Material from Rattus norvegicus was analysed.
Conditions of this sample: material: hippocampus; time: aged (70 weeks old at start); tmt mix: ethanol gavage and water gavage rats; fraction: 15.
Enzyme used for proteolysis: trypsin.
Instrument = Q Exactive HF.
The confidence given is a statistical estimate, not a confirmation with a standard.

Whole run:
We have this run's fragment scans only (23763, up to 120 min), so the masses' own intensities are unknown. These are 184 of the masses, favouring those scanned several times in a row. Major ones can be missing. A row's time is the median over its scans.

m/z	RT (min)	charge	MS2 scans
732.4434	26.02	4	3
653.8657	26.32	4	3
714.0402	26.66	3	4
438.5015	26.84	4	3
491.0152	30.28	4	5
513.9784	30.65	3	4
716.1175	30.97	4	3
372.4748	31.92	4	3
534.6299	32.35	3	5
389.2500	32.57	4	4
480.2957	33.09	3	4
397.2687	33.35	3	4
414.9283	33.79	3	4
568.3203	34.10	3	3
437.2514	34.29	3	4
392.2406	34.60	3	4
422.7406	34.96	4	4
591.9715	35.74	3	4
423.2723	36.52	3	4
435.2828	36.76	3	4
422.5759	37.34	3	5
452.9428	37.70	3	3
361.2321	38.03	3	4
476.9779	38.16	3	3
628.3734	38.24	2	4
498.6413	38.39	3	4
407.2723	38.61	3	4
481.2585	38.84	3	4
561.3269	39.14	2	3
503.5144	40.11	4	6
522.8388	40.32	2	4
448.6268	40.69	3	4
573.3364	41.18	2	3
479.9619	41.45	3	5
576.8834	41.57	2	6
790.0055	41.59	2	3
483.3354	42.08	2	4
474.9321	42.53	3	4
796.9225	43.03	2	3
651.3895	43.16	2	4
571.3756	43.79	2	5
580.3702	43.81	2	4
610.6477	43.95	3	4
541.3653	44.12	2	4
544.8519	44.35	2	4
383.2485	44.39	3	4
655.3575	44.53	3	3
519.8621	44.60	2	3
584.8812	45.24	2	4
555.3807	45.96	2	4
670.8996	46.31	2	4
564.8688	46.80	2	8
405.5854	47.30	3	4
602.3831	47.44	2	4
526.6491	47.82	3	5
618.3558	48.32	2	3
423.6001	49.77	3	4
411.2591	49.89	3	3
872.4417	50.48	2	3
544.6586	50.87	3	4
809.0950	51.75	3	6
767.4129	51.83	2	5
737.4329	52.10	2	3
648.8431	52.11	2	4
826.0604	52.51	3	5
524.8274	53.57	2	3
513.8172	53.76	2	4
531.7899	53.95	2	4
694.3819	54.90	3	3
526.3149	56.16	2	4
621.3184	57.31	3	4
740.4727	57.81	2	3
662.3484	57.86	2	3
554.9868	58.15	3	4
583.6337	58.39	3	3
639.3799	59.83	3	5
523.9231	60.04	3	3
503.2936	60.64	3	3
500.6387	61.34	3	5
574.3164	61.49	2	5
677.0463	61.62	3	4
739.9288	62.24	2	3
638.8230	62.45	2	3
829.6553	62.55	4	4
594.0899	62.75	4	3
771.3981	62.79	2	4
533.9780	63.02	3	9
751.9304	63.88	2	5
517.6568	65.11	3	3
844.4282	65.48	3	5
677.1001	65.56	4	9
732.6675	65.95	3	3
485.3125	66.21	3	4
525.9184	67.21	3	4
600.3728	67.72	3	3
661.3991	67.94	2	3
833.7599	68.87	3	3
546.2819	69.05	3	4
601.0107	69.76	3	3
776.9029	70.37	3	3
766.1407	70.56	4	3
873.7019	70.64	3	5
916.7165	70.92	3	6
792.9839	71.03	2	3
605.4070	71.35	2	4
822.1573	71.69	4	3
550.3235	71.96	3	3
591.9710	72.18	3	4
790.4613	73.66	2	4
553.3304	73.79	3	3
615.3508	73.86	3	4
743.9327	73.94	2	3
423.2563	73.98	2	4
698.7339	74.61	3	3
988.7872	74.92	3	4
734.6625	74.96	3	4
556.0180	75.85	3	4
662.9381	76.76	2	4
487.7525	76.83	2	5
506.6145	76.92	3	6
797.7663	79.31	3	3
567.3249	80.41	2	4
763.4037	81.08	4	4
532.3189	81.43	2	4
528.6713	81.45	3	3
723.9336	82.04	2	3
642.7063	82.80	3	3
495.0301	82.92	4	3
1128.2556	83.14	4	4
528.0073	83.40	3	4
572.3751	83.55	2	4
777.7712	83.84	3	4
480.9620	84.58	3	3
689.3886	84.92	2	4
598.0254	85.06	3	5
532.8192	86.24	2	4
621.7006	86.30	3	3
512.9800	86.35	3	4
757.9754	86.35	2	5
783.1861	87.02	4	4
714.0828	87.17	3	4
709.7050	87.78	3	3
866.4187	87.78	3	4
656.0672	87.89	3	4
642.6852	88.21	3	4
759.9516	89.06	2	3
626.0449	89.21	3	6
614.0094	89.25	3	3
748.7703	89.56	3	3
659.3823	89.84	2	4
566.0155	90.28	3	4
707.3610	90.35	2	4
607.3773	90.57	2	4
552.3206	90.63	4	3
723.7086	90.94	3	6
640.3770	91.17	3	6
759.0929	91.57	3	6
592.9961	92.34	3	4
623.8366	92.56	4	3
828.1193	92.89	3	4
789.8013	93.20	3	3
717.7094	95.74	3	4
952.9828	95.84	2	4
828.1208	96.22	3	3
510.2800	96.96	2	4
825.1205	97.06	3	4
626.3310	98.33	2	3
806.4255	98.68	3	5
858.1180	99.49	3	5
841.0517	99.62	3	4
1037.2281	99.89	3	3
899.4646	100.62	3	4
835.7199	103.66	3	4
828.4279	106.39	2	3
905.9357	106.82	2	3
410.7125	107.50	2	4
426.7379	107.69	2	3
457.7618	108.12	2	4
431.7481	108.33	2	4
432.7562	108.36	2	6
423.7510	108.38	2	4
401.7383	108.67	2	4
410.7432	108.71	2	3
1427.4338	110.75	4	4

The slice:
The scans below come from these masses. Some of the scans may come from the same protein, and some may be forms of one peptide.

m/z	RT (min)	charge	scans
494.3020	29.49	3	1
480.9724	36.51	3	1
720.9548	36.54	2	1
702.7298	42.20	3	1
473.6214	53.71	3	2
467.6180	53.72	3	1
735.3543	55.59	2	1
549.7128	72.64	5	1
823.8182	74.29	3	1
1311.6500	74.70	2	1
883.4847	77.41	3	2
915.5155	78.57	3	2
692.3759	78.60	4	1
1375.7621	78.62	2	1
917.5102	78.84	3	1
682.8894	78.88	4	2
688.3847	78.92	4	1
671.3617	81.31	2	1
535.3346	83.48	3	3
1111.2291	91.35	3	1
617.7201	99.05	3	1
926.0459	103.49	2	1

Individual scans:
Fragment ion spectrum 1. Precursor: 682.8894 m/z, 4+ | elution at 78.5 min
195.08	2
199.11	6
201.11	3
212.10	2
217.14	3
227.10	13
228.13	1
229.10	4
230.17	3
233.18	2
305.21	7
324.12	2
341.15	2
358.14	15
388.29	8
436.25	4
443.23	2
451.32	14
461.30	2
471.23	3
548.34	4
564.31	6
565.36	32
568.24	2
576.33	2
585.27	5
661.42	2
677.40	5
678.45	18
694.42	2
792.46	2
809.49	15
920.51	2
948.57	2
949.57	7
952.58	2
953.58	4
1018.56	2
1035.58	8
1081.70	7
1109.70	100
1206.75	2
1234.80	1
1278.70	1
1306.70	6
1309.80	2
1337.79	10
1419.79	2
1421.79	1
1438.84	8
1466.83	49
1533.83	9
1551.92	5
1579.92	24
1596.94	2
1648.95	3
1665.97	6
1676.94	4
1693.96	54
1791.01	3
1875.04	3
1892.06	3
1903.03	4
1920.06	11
Marked peaks:
ion	m/z
y1	451.32
y2	565.36
y3	678.45
y4	809.49
y6	1035.58
b1	436.25
b2	564.31
b3	677.40
b4	1109.70
b5	1206.75
b6	1337.79
b7	1466.83
b8	1579.92
b9	1693.96
b10	1791.01
b11	1920.06
y2-NH3	548.34
y3-NH3	661.42
y4-NH3	792.46
y6-NH3	1018.56
b9-NH3	1676.94
b11-NH3	1903.03
a4	1081.70
a6	1309.80
a7	1438.84
a8	1551.92
a9	1665.97
a11	1892.06
internal PE-CO	199.11
internal PM-CO	201.11
internal NP	212.10
internal PE	227.10
internal IN	228.13
internal PM	229.10
internal NPE	341.15
internal PME	358.14
internal PMEI	471.23
internal PMEIN	585.27
intact tag	305.21
Peptide call: [TMTpro]-MQLK[TMTpro]PMEINPEMLNK[TMTpro] - 99%
Protein: Ubiquitin carboxyl-terminal hydrolase isozyme L1 (Uchl1, Q00981)

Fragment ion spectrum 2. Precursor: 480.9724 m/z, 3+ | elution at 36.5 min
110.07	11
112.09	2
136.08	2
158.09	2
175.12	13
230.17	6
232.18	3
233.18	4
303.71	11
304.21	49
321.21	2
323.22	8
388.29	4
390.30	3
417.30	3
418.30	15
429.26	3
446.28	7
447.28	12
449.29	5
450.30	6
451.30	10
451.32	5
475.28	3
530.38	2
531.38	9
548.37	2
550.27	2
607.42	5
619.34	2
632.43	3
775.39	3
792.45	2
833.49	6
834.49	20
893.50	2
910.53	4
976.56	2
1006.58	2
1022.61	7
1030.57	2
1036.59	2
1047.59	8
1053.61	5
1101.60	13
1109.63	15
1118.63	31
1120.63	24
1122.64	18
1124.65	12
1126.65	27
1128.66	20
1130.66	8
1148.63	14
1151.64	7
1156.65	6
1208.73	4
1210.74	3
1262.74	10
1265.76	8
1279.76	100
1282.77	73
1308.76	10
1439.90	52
Marked peaks:
ion	m/z
y1	175.12
y2	607.42
y2++	304.21
y5	910.53
b1	418.30
b2	531.38
b3	632.43
b5	834.49
y1-NH3	158.09
y4-NH3	792.45
y5-NH3	893.50
y6-NH3	1006.58
a1	390.30
imm(R-NH3)	112.09
Peptide call: [TMTpro]-LITSDK[TMTpro]R - 98%
Protein: Succinate--CoA ligase [ADP-forming] subunit beta, mitochondrial (Sucla2, A0A8I6A1U8)

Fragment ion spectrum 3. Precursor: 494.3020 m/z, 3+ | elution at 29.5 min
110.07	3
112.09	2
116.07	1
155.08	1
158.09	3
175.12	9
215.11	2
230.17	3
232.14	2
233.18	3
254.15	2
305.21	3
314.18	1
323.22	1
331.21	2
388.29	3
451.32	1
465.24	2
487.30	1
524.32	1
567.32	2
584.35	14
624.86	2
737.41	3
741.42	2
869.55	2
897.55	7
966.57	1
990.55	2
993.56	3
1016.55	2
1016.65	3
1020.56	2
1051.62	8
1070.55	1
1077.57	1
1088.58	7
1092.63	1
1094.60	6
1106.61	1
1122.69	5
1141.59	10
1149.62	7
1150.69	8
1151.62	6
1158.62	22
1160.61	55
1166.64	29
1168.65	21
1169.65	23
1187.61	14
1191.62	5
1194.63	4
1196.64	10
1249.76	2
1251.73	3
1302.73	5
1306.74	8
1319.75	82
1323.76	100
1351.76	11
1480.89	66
Marked peaks:
ion	m/z
y1	175.12
y2	232.14
y3	331.21
y5	487.30
y6	584.35
y7	1016.65
b1	465.24
b2	897.55
b4	1051.62
b5	1150.69
b6	1249.76
y1-NH3	158.09
y2-NH3	215.11
y3-NH3	314.18
y6-NH3	567.32
a2	869.55
a5	1122.69
precursor	1480.89
imm(R-NH3)	112.09
intact tag	305.21
Peptide call: [TMTpro]-C[Carbamidomethyl]K[TMTpro]PGVVGR - 90%
Protein: Laminin subunit beta-2 (Lamb2, P15800)

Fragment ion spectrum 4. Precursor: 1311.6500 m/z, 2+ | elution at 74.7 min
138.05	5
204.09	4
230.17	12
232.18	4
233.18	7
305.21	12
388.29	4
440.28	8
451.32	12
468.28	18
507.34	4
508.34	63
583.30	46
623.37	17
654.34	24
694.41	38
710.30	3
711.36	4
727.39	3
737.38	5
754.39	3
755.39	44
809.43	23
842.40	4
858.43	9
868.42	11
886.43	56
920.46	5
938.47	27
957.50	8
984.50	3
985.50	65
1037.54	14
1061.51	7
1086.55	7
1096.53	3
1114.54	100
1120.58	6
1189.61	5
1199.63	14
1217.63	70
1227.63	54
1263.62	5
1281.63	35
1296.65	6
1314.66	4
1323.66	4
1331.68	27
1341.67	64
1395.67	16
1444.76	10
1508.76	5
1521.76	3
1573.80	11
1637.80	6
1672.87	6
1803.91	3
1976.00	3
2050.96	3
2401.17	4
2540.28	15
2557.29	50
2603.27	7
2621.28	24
Marked peaks:
ion	m/z
y1	451.32
y2	508.34
y3	623.37
y4	694.41
y5	809.43
y6	938.47
y7	1037.54
y9	1281.63
y10	1395.67
y11	1508.76
y12	1637.80
b1	468.28
b2	583.30
b3	654.34
b4	755.39
b5	886.43
b6	985.50
b7	1114.54
b8	1227.63
b9	1341.67
y6-H2O	920.46
y8-CH4SO	1120.58
y9-CH4SO	1217.63
y9-H2O	1263.62
y10-CH4SO	1331.68
y11-CH4SO	1444.76
y12-CH4SO	1573.80
y13-CH4SO	1672.87
y14-CH4SO	1803.91
y16-CH4SO	1976.00
b4-H2O	737.38
b5-H2O	868.42
b7-H2O	1096.53
b9-H2O	1323.66
b11-CH4SO	1521.76
b16-CH4SO	2050.96
a1	440.28
a4	727.39
a5	858.43
a6	957.50
a7	1086.55
a8	1199.63
intact tag	305.21
Peptide call: [TMTpro]-YDATMVEINPM[Oxidation]VEDADGK[TMTpro] - 99%
Protein: Succinate--CoA ligase [ADP-forming] subunit beta, mitochondrial (Sucla2, A0A8I6A1U8)

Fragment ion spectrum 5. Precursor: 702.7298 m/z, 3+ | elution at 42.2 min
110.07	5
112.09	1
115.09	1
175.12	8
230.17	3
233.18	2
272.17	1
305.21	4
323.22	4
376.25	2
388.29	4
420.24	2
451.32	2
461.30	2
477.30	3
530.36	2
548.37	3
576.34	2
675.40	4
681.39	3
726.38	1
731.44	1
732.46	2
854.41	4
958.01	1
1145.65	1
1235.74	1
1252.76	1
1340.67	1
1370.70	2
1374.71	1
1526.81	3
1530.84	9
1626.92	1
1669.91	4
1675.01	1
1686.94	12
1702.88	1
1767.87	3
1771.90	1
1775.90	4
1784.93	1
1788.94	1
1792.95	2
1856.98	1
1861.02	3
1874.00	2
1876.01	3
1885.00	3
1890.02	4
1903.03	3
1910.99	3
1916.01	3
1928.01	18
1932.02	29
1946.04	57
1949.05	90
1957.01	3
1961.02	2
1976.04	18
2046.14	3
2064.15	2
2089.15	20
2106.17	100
Marked peaks:
ion	m/z
y1	175.12
y7	854.41
y10	1530.84
y11	1686.94
b1	420.24
b2	576.34
b5	1252.76
b8	1626.92
b10	1861.02
y11-NH3	1669.91
b5-NH3	1235.74
precursor	2106.17
imm(R-NH3)	112.09
intact tag	305.21
Peptide call: [TMTpro]-DRPFK[TMTpro]PYNFSAR - 99%
Protein: Phenylalanine--tRNA ligase alpha subunit (Farsa, Q505J8)

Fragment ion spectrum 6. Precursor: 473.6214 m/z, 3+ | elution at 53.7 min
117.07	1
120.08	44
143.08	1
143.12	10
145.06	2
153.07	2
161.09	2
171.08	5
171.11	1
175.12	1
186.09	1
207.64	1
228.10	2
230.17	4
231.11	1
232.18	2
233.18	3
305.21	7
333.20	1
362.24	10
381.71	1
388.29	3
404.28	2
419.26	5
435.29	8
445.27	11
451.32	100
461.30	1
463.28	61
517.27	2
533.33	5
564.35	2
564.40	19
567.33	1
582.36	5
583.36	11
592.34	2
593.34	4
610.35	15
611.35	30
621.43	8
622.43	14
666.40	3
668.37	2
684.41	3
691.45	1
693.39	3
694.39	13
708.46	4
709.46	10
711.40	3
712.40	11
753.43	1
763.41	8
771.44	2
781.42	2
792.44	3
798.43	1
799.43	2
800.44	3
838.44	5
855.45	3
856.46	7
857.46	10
Marked peaks:
ion	m/z
y1	451.32
y2	564.40
y3	621.43
y4	708.46
b1	362.24
b2	463.28
b3	610.35
b4	711.40
b5	798.43
b6	855.45
b2-H2O	445.27
b3-H2O	592.34
b4-H2O	693.39
a2	435.29
a3	582.36
internal SG-CO	117.07
internal GL-CO	143.12
internal SG	145.06
internal GL	171.11
imm(F)	120.08
intact tag	305.21
Peptide call: [TMTpro]-GTFTSGLK[TMTpro] - 99%
Protein: Succinate--CoA ligase [ADP-forming] subunit beta, mitochondrial (Sucla2, A0A8I6A1U8)

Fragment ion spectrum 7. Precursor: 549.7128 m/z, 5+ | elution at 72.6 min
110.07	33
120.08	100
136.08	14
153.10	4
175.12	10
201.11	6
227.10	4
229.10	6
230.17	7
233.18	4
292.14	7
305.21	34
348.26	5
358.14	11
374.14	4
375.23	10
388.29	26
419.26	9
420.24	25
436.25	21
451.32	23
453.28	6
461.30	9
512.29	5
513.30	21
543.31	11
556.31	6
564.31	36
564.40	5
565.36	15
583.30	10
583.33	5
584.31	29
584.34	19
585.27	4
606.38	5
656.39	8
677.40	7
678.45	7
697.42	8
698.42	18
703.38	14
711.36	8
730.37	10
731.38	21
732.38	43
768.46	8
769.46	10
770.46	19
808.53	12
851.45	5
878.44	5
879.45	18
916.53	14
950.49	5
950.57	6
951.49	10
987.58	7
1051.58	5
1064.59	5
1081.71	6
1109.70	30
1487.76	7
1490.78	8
Relative to scan 1, this peptide measures about 16.00 Da heavier. Recurring here: scan 1's b1, b2, b3, b4, y1, y2 and y3. Shifted by that mass: that scan's y6 to 1051.58.
Marked peaks:
ion	m/z
y1	451.32
y2	565.36
y3	678.45
y6	1051.58
b1	436.25
b2	564.31
b3	677.40
b4	1109.70
y6-CH4SO	987.58
a4	1081.71
intact tag	305.21
Peptide call: [TMTpro]-MQLK[TMTpro]PMEINPEM[Oxidation]LNK[TMTpro] - 95%
Protein: Ubiquitin carboxyl-terminal hydrolase isozyme L1 (Uchl1, Q00981)

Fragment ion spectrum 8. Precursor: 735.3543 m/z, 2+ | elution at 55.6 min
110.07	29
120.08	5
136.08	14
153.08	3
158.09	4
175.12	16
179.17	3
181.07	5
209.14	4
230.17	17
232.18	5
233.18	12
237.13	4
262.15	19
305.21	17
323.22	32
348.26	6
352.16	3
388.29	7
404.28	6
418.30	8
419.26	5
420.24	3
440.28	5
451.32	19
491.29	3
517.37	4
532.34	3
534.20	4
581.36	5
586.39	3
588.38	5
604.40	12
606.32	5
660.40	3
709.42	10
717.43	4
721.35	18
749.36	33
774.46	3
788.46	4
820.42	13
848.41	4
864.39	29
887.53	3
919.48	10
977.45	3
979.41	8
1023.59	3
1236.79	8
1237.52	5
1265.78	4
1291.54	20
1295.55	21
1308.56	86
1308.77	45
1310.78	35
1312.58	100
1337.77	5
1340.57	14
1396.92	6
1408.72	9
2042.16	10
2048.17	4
Marked peaks:
ion	m/z
y1	175.12
y2	262.15
y6	749.36
y7	864.39
y8	979.41
b1	491.29
b2	606.32
b3	721.35
b4	820.42
b5	919.48
y1-NH3	158.09
y4-NH3	534.20
intact tag	305.21
Peptide call: [TMTpro]-WDDVVC[Carbamidomethyl]ESR - 99%
Protein: Laminin subunit beta-2 (Lamb2, P15800)

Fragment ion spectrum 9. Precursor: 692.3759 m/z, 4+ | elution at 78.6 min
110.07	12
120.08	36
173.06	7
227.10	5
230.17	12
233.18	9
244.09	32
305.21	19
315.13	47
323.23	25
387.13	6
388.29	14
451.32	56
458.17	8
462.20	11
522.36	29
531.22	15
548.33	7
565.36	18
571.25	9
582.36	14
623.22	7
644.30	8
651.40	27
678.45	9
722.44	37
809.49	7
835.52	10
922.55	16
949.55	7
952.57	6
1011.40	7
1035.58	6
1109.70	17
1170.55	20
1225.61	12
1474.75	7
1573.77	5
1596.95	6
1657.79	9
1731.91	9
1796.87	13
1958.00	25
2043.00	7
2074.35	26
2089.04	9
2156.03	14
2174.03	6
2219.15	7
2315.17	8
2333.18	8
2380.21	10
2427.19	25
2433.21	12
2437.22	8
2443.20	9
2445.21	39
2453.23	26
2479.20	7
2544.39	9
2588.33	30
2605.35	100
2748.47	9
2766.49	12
Marked peaks:
ion	m/z
y1	451.32
y2	565.36
y3	678.45
y4	809.49
y6	1035.58
y11	1657.79
b4	1109.70
b9	1731.91
b11	1958.00
b12	2089.04
y2-NH3	548.33
precursor	2766.49
intact tag	305.21
Peptide call: [TMTpro]-MQLK[TMTpro]PMEINPEMLNK[TMTpro] and a calcium ion in place of two protons (+37.947 Da), position not fixed by the fragments - 40%
Protein: Ubiquitin carboxyl-terminal hydrolase isozyme L1 (Uchl1, Q00981), if the peptide is right

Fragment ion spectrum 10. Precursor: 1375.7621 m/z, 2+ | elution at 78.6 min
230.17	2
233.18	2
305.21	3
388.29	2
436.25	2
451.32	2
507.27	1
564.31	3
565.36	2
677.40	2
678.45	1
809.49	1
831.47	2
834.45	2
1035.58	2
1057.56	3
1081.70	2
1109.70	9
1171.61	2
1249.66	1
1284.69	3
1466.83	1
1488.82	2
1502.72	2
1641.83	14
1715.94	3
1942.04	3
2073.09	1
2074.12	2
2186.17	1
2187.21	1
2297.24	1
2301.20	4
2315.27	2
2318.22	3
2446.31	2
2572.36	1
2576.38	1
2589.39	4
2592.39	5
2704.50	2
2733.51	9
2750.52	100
Compared with scan 1, the neutral mass is about 21.98 Da heavier. Shared peaks include that scan's b2, b3, b4, b7, y1, y2, y3 and y4. Shifted by that mass: that scan's b11 to 1942.04, y6 to 1057.56.
Marked peaks:
ion	m/z
y1	451.32
y2	565.36
y3	678.45
y4	809.49
y6	1057.56
y7	1171.61
y8	1284.69
y11	1641.83
y12	2074.12
y13	2187.21
y14	2315.27
b1	436.25
b2	564.31
b3	677.40
b4	1109.70
b7	1466.83
b11	1942.04
b12	2073.09
b13	2186.17
y14-H2O	2297.24
a4	1081.70
precursor	2750.52
intact tag	305.21
Peptide call: [TMTpro]-MQLK[TMTpro]PMEINPEMLNK[TMTpro], carrying a sodium ion in place of a proton (+21.982 Da) at an undetermined site - 90%
Protein: Ubiquitin carboxyl-terminal hydrolase isozyme L1 (Uchl1, Q00981)

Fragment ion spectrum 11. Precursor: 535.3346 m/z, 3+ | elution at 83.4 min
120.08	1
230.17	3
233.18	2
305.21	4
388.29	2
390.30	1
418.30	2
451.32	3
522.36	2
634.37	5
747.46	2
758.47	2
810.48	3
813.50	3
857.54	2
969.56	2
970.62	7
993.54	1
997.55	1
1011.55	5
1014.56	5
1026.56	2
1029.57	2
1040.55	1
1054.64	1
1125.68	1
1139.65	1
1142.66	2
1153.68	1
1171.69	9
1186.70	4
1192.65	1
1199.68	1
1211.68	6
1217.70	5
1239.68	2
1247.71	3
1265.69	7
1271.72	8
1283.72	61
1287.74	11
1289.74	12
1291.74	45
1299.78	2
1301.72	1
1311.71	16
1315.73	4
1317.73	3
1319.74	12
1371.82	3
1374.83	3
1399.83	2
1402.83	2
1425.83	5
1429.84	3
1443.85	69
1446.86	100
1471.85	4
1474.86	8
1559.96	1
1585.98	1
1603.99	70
Marked peaks: none made
Peptide call: unassigned

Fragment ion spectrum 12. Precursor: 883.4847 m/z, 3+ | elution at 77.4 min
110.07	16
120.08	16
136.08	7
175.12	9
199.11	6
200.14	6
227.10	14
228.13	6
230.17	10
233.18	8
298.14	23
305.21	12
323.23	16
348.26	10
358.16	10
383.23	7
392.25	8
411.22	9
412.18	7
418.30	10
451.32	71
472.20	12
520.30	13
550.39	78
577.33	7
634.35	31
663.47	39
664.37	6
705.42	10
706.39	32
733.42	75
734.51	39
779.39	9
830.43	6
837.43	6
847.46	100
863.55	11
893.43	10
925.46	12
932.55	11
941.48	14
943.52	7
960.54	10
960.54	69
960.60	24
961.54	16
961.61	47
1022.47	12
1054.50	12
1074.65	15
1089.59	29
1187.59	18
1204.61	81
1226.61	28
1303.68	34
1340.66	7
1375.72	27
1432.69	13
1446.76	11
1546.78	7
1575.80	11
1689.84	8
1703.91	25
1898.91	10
Marked peaks:
ion	m/z
y1	451.32
y2	550.39
y3	663.47
y4	734.51
y5	863.55
y6	960.60
y7	1074.65
b1	392.25
b2	520.30
b3	577.33
b4	634.35
b5	733.42
b6	847.46
b7	960.54
b8	1089.59
b9	1204.61
b10	1303.68
b6-NH3	830.43
b7-NH3	943.52
b9-NH3	1187.59
a5	705.42
a7	932.55
internal PE-CO	199.11
internal NI-CO	200.14
internal PE	227.10
internal NI	228.13
internal PEA	298.14
internal IED	358.16
internal PEAI	411.22
internal AENP	412.18
internal NIED	472.20
intact tag	305.21
b7 M+1	961.54
Peptide call: [TMTpro]-SQGGVNIEDVAAENPEAIVK[TMTpro] - 99%
Protein: Succinate--CoA ligase [ADP-forming] subunit beta, mitochondrial (Sucla2, A0A8I6A1U8)

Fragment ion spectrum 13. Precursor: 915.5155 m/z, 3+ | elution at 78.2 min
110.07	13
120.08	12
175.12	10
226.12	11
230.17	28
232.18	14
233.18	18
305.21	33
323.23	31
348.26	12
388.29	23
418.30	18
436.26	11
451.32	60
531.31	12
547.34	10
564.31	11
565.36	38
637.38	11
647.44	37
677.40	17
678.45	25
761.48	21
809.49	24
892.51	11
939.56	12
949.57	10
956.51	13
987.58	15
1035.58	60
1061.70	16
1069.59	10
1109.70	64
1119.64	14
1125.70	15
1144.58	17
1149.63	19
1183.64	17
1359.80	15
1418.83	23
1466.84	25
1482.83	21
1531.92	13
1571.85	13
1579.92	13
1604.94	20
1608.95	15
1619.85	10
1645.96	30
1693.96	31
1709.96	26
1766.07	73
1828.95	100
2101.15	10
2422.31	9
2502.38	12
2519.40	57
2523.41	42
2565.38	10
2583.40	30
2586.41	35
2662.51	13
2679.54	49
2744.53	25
Same neutral mass as scan 7, at another charge, but 6 min later. A modification may sit on another residue here, which would move the fragments between the two sites. The peaks in common include scan 7's b1, b2, b3, b4, y1, y2 and y3.
Marked peaks:
ion	m/z
y1	451.32
y2	565.36
y3	678.45
y4	809.49
y6	1035.58
y7	1149.63
b1	436.26
b2	564.31
b3	677.40
b4	1109.70
b7	1482.83
b9	1709.96
y11-CH4SO	1571.85
b7-CH4SO	1418.83
b8-CH4SO	1531.92
b9-CH4SO	1645.96
precursor	2744.53
intact tag	305.21
Peptide call: [TMTpro]-MQLK[TMTpro]PM[Oxidation]EINPEMLNK[TMTpro] - 99%
Protein: Ubiquitin carboxyl-terminal hydrolase isozyme L1 (Uchl1, Q00981)

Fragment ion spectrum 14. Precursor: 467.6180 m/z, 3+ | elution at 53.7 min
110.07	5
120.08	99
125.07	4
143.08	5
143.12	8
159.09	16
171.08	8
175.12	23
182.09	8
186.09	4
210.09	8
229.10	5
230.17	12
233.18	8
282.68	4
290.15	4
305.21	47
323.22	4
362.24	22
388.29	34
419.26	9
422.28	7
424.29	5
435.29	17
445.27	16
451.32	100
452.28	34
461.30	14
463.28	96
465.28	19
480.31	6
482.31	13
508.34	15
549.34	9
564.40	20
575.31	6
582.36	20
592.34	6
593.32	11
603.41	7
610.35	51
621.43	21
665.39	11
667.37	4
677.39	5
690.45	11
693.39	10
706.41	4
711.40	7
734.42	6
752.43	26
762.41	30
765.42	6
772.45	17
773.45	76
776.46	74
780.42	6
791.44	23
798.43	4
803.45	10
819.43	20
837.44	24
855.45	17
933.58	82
Marked peaks: none made
Peptide call: unknown

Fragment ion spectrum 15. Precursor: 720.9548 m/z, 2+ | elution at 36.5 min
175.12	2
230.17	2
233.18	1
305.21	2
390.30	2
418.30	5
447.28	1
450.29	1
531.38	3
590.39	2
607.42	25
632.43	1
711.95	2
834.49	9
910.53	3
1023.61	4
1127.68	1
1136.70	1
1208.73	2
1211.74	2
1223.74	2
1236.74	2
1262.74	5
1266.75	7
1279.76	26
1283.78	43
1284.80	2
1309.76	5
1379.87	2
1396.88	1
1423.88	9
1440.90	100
The same neutral mass as scan 2, in a different charge state and at about the same time. The peaks in common include scan 2's b1, b2, b3, b5, y1, y2 and y5.
Marked peaks:
ion	m/z
y1	175.12
y2	607.42
y5	910.53
y6	1023.61
b1	418.30
b2	531.38
b3	632.43
b5	834.49
y2-NH3	590.39
a1	390.30
precursor-H2O++	711.95
precursor	1440.90
intact tag	305.21
Peptide call: [TMTpro]-LITSDK[TMTpro]R - 98%
Protein: Succinate--CoA ligase [ADP-forming] subunit beta, mitochondrial (Sucla2, A0A8I6A1U8)

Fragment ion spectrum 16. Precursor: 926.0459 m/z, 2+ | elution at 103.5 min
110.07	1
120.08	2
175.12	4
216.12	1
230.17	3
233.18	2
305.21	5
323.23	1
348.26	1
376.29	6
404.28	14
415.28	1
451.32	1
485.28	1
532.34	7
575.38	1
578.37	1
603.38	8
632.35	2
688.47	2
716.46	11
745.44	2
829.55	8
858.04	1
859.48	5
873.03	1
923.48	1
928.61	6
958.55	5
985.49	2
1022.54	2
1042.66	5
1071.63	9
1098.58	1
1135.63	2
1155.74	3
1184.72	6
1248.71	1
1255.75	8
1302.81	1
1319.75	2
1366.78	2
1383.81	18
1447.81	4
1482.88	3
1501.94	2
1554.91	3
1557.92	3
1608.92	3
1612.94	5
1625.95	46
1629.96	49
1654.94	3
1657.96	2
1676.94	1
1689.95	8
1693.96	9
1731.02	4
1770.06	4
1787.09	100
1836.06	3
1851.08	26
Marked peaks:
ion	m/z
y1	175.12
y8	923.48
y9	1022.54
y10	1135.63
y11	1248.71
y12	1319.75
y13	1447.81
b1	404.28
b2	532.34
b3	603.38
b4	716.46
b5	829.55
b6	928.61
b7	1042.66
b8	1155.74
b9	1302.81
y5-CH4SO	485.28
y6-CH4SO	632.35
y7-CH4SO	745.44
y8-CH4SO	859.48
y9-CH4SO	958.55
y10-CH4SO	1071.63
y11-CH4SO	1184.72
y12-CH4SO	1255.75
y13-CH4SO	1383.81
a1	376.29
a3	575.38
a4	688.47
precursor	1851.08
imm(F)	120.08
intact tag	305.21
Peptide call: [TMTpro]-VQAILVNIFGGIM[Oxidation]R - 99%
Protein: Succinate--CoA ligase [ADP-forming] subunit beta, mitochondrial (Sucla2, A0A8I6A1U8)

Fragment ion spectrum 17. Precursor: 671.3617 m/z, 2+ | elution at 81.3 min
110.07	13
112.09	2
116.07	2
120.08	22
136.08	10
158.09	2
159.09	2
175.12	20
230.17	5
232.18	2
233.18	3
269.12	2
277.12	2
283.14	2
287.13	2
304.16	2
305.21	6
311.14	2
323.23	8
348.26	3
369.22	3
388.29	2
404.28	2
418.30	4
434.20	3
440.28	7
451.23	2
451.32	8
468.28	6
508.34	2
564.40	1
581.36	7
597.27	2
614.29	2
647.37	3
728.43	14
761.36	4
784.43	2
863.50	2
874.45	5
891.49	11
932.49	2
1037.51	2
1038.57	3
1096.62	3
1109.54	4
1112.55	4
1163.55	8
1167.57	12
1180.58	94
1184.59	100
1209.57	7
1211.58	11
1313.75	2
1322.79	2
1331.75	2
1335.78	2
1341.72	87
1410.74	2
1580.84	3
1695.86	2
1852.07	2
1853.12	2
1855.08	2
Marked peaks:
ion	m/z
y1	175.12
y2	304.16
y3	451.23
y4	614.29
y5	761.36
y6	874.45
b1	468.28
b2	581.36
b3	728.43
b4	891.49
b5	1038.57
y1-NH3	158.09
y2-NH3	287.13
y3-NH3	434.20
y4-NH3	597.27
a1	440.28
a4	863.50
precursor	1341.72
imm(R-NH3)	112.09
imm(F)	120.08
imm(Y)	136.08
intact tag	305.21
Peptide call: [TMTpro]-YLFYFER - 99%
Protein: E3 ubiquitin-protein ligase ARIH2 (Arih2, A0A8I6A0Y1)

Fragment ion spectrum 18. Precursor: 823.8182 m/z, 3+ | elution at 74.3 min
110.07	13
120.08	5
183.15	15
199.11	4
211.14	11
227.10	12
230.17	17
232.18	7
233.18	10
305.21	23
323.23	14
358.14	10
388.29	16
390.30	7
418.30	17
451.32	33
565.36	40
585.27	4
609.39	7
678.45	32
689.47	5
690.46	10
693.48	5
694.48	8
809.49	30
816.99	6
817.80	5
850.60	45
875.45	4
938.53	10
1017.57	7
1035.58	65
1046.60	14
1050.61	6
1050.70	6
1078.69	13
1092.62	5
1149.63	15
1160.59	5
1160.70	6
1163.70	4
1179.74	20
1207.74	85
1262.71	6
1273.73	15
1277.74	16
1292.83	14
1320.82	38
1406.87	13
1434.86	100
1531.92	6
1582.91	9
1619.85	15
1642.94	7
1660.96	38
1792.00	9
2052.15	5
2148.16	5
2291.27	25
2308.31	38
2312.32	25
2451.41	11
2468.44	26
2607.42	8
Relative to scan 1, this peptide measures about 259.10 Da lighter. The peaks in common include that scan's y1, y2, y3, y4 and y6. Shifted by that mass: that scan's b3 to 418.30 (b1 here), b4 to 850.60 (b2 here), b6 to 1078.69 (b4 here), b7 to 1207.74 (b5 here), b8 to 1320.82 (b6 here).
Marked peaks:
ion	m/z
y1	451.32
y2	565.36
y3	678.45
y4	809.49
y5	938.53
y6	1035.58
y7	1149.63
y8	1262.71
y11	1619.85
y12	2052.15
b1	418.30
b2	850.60
b4	1078.69
b5	1207.74
b6	1320.82
b7	1434.86
b8	1531.92
b9	1660.96
b10	1792.00
y6-H2O	1017.57
a1	390.30
a4	1050.70
a5	1179.74
a6	1292.83
a7	1406.87
internal PE-CO	199.11
internal PE	227.10
internal PME	358.14
internal PMEIN	585.27
intact tag	305.21
Peptide call: [TMTpro]-LK[TMTpro]PMEINPEMLNK[TMTpro] - 99%
Protein: Ubiquitin carboxyl-terminal hydrolase isozyme L1 (Uchl1, Q00981)

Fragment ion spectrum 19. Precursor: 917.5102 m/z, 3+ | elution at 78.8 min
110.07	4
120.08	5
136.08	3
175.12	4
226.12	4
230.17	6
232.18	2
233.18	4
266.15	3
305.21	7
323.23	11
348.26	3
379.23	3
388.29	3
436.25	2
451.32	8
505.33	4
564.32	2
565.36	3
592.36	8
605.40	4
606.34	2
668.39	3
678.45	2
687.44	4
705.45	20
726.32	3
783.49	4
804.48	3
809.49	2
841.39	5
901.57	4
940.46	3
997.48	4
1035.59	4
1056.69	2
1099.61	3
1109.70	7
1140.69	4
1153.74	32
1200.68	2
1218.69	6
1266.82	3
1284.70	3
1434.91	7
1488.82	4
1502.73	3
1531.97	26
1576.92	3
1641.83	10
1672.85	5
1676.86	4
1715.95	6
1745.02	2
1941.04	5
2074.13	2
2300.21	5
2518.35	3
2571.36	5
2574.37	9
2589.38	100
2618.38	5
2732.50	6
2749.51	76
Same neutral mass and time as scan 10, whose b2, b4, y2, y3, y4, y8, y11 and y12 recur. So this is probably the same peptide, though this scan can't settle it alone.
Marked peaks: none made
Peptide call: none found

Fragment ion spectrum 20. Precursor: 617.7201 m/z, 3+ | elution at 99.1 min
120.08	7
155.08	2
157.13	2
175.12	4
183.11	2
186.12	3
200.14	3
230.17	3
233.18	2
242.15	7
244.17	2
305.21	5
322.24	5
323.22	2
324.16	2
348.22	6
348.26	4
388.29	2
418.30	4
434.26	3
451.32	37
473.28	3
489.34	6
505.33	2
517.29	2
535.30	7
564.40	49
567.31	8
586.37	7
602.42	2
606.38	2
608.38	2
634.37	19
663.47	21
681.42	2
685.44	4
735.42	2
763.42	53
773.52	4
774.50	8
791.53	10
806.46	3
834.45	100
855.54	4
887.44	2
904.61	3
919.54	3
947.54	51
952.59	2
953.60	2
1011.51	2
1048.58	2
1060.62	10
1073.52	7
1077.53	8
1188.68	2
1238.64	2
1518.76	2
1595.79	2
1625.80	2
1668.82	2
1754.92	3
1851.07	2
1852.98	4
Marked peaks:
ion	m/z
y1	451.32
y2	564.40
y3	663.47
y4	791.53
y5	904.61
b1	434.26
b2	535.30
b3	634.37
b4	763.42
b5	834.45
b6	947.54
b7	1060.62
b8	1188.68
y4-H2O	773.52
y4-NH3	774.50
b2-H2O	517.29
a3	606.38
a4	735.42
a5	806.46
a6	919.54
internal LQ	242.15
intact tag	305.21
Peptide call: [TMTpro]-ETVEALLQVLK[TMTpro] - 99%
Protein: Methylenetetrahydrofolate reductase (Mthfr, A6IU41)

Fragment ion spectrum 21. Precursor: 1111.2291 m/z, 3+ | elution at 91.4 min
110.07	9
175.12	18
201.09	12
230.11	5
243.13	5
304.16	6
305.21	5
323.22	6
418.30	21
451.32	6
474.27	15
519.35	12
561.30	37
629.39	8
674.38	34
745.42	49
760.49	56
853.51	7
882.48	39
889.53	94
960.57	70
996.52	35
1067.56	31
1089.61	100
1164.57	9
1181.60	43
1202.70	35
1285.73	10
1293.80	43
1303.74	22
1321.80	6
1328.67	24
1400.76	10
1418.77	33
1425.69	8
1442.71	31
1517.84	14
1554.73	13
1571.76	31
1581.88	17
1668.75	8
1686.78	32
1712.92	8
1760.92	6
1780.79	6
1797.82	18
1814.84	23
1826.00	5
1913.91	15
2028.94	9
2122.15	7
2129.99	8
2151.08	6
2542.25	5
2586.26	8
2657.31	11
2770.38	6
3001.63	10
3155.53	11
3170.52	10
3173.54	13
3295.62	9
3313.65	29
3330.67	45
Marked peaks:
ion	m/z
y1	175.12
y2	304.16
y4	474.27
y5	561.30
y6	674.38
y7	745.42
y8	882.48
y9	996.52
y10	1067.56
y11	1181.60
y12	1328.67
y13	1442.71
y14	1571.76
y15	1686.78
y16	1814.84
y17	1913.91
y18	2028.94
y19	2129.99
b1	418.30
b2	519.35
b4	760.49
b5	889.53
b6	960.57
b7	1089.61
b8	1202.70
b9	1303.74
b10	1418.77
b11	1517.84
b13	1760.92
b16	2151.08
y11-NH3	1164.57
y13-NH3	1425.69
y14-NH3	1554.73
y16-NH3	1797.82
b3-H2O	629.39
b9-H2O	1285.73
b10-H2O	1400.76
internal EA	201.09
internal TQ	230.11
internal LE	243.13
imm(H)	110.07
intact tag	305.21
Peptide call: [TMTpro]-LTQLEAELTDVQDENFNANHALSGLER - 99%
Protein: Laminin subunit beta-2 (Lamb2, P15800)

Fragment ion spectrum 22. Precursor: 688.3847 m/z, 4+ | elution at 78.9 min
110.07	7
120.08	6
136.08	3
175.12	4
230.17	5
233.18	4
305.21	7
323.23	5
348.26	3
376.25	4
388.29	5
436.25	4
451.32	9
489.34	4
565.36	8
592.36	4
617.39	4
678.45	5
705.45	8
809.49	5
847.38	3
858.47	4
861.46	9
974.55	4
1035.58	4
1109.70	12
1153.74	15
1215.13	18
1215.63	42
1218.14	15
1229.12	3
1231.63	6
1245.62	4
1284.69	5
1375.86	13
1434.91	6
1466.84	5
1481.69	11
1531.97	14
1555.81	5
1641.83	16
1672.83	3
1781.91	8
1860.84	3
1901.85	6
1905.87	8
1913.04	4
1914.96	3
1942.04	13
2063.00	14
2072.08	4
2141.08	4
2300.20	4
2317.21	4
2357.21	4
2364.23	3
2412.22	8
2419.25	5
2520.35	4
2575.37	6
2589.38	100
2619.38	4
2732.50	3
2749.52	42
Marked peaks: none made
Peptide call: unknown

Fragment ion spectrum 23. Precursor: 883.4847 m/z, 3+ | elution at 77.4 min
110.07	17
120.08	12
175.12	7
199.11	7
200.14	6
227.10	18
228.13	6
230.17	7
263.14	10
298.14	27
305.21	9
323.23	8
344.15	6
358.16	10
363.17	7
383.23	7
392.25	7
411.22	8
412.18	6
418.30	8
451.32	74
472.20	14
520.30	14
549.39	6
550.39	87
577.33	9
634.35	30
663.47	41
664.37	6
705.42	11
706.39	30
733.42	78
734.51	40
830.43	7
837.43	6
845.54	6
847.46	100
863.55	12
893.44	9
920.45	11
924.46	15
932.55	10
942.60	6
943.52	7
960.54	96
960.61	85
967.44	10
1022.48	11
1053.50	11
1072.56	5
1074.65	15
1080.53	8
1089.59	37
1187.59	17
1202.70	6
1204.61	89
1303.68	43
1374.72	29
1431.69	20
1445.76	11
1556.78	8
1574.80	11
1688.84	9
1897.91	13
Same precursor as scan 12 and at about the same time. Recurring here: that scan's b10, y1, y2, y3, y4, y5, y6 and y7.
Marked peaks:
ion	m/z
y1	451.32
y2	550.39
y3	663.47
y4	734.51
y5	863.55
y6	960.61
y7	1074.65
b1	392.25
b2	520.30
b3	577.33
b4	634.35
b5	733.42
b6	847.46
b7	960.54
b8	1089.59
b9	1204.61
b10	1303.68
b11	1374.72
b12	1445.76
b13	1574.80
b14	1688.84
y5-H2O	845.54
y6-H2O	942.60
b6-NH3	830.43
b7-NH3	943.52
b8-NH3	1072.56
b9-NH3	1187.59
b13-H2O	1556.78
b16-NH3	1897.91
a5	705.42
a7	932.55
internal PE-CO	199.11
internal NI-CO	200.14
internal PE	227.10
internal NI	228.13
internal PEA	298.14
internal IED	358.16
internal PEAI	411.22
internal AENP	412.18
internal NIED	472.20
intact tag	305.21
Peptide call: [TMTpro]-SQGGVNIEDVAAENPEAIVK[TMTpro] - 99%
Protein: Succinate--CoA ligase [ADP-forming] subunit beta, mitochondrial (Sucla2, A0A8I6A1U8)

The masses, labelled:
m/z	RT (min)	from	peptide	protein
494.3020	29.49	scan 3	[TMTpro]-C[Carbamidomethyl]K[TMTpro]PGVVGR	Lamb2
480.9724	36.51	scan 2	[TMTpro]-LITSDK[TMTpro]R	Sucla2
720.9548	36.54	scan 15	[TMTpro]-LITSDK[TMTpro]R	Sucla2
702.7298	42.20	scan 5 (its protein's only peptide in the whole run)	[TMTpro]-DRPFK[TMTpro]PYNFSAR	Farsa (rests on one peptide)
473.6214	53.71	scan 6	[TMTpro]-GTFTSGLK[TMTpro]	Sucla2
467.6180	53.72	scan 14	no label	-
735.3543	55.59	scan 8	[TMTpro]-WDDVVC[Carbamidomethyl]ESR	Lamb2
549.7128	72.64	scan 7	[TMTpro]-MQLK[TMTpro]PMEINPEM[Oxidation]LNK[TMTpro]	Uchl1
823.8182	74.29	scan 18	[TMTpro]-LK[TMTpro]PMEINPEMLNK[TMTpro]	Uchl1
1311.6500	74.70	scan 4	[TMTpro]-YDATMVEINPM[Oxidation]VEDADGK[TMTpro]	Sucla2
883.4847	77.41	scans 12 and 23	[TMTpro]-SQGGVNIEDVAAENPEAIVK[TMTpro]	Sucla2
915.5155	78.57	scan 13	[TMTpro]-MQLK[TMTpro]PM[Oxidation]EINPEMLNK[TMTpro]	Uchl1
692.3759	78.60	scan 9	[TMTpro]-MQLK[TMTpro]PMEINPEMLNK[TMTpro] and a calcium ion in place of two protons (+37.947 Da), position not fixed by the fragments (only a guess)	Uchl1, if the peptide is right
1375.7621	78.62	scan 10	[TMTpro]-MQLK[TMTpro]PMEINPEMLNK[TMTpro], carrying a sodium ion in place of a proton (+21.982 Da) at an undetermined site	Uchl1
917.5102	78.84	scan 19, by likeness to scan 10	[TMTpro]-MQLK[TMTpro]PMEINPEMLNK[TMTpro], carrying a sodium ion in place of a proton (+21.982 Da) at an undetermined site	Uchl1
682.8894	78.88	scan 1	[TMTpro]-MQLK[TMTpro]PMEINPEMLNK[TMTpro]	Uchl1
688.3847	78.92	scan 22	no label	-
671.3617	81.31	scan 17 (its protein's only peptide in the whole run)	[TMTpro]-YLFYFER	Arih2 (rests on one peptide)
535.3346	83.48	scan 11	no label	-
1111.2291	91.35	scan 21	[TMTpro]-LTQLEAELTDVQDENFNANHALSGLER	Lamb2
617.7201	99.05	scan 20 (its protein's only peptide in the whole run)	[TMTpro]-ETVEALLQVLK[TMTpro]	Mthfr (rests on one peptide)
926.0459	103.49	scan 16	[TMTpro]-VQAILVNIFGGIM[Oxidation]R	Sucla2

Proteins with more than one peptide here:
- Scans 1, 7, 10, 13 and 18: 2 peptides of Ubiquitin carboxyl-terminal hydrolase isozyme L1 (Uchl1, Q00981). These scans cover residues 1-15 of its 223 residues. Scan 9 may belong here too.
- Scans 2, 4, 6, 12, 15, 16 and 23: 5 peptides of Succinate--CoA ligase [ADP-forming] subunit beta, mitochondrial (Sucla2, A0A8I6A1U8). These scans cover residues 111-118, 188-207, 252-269 and 351-371 of its 451 residues.
- Scans 3, 8 and 21: 3 peptides of Laminin subunit beta-2 (Lamb2, P15800). These scans cover residues 200-208, 807-814 and 1279-1305 of its 1801 residues.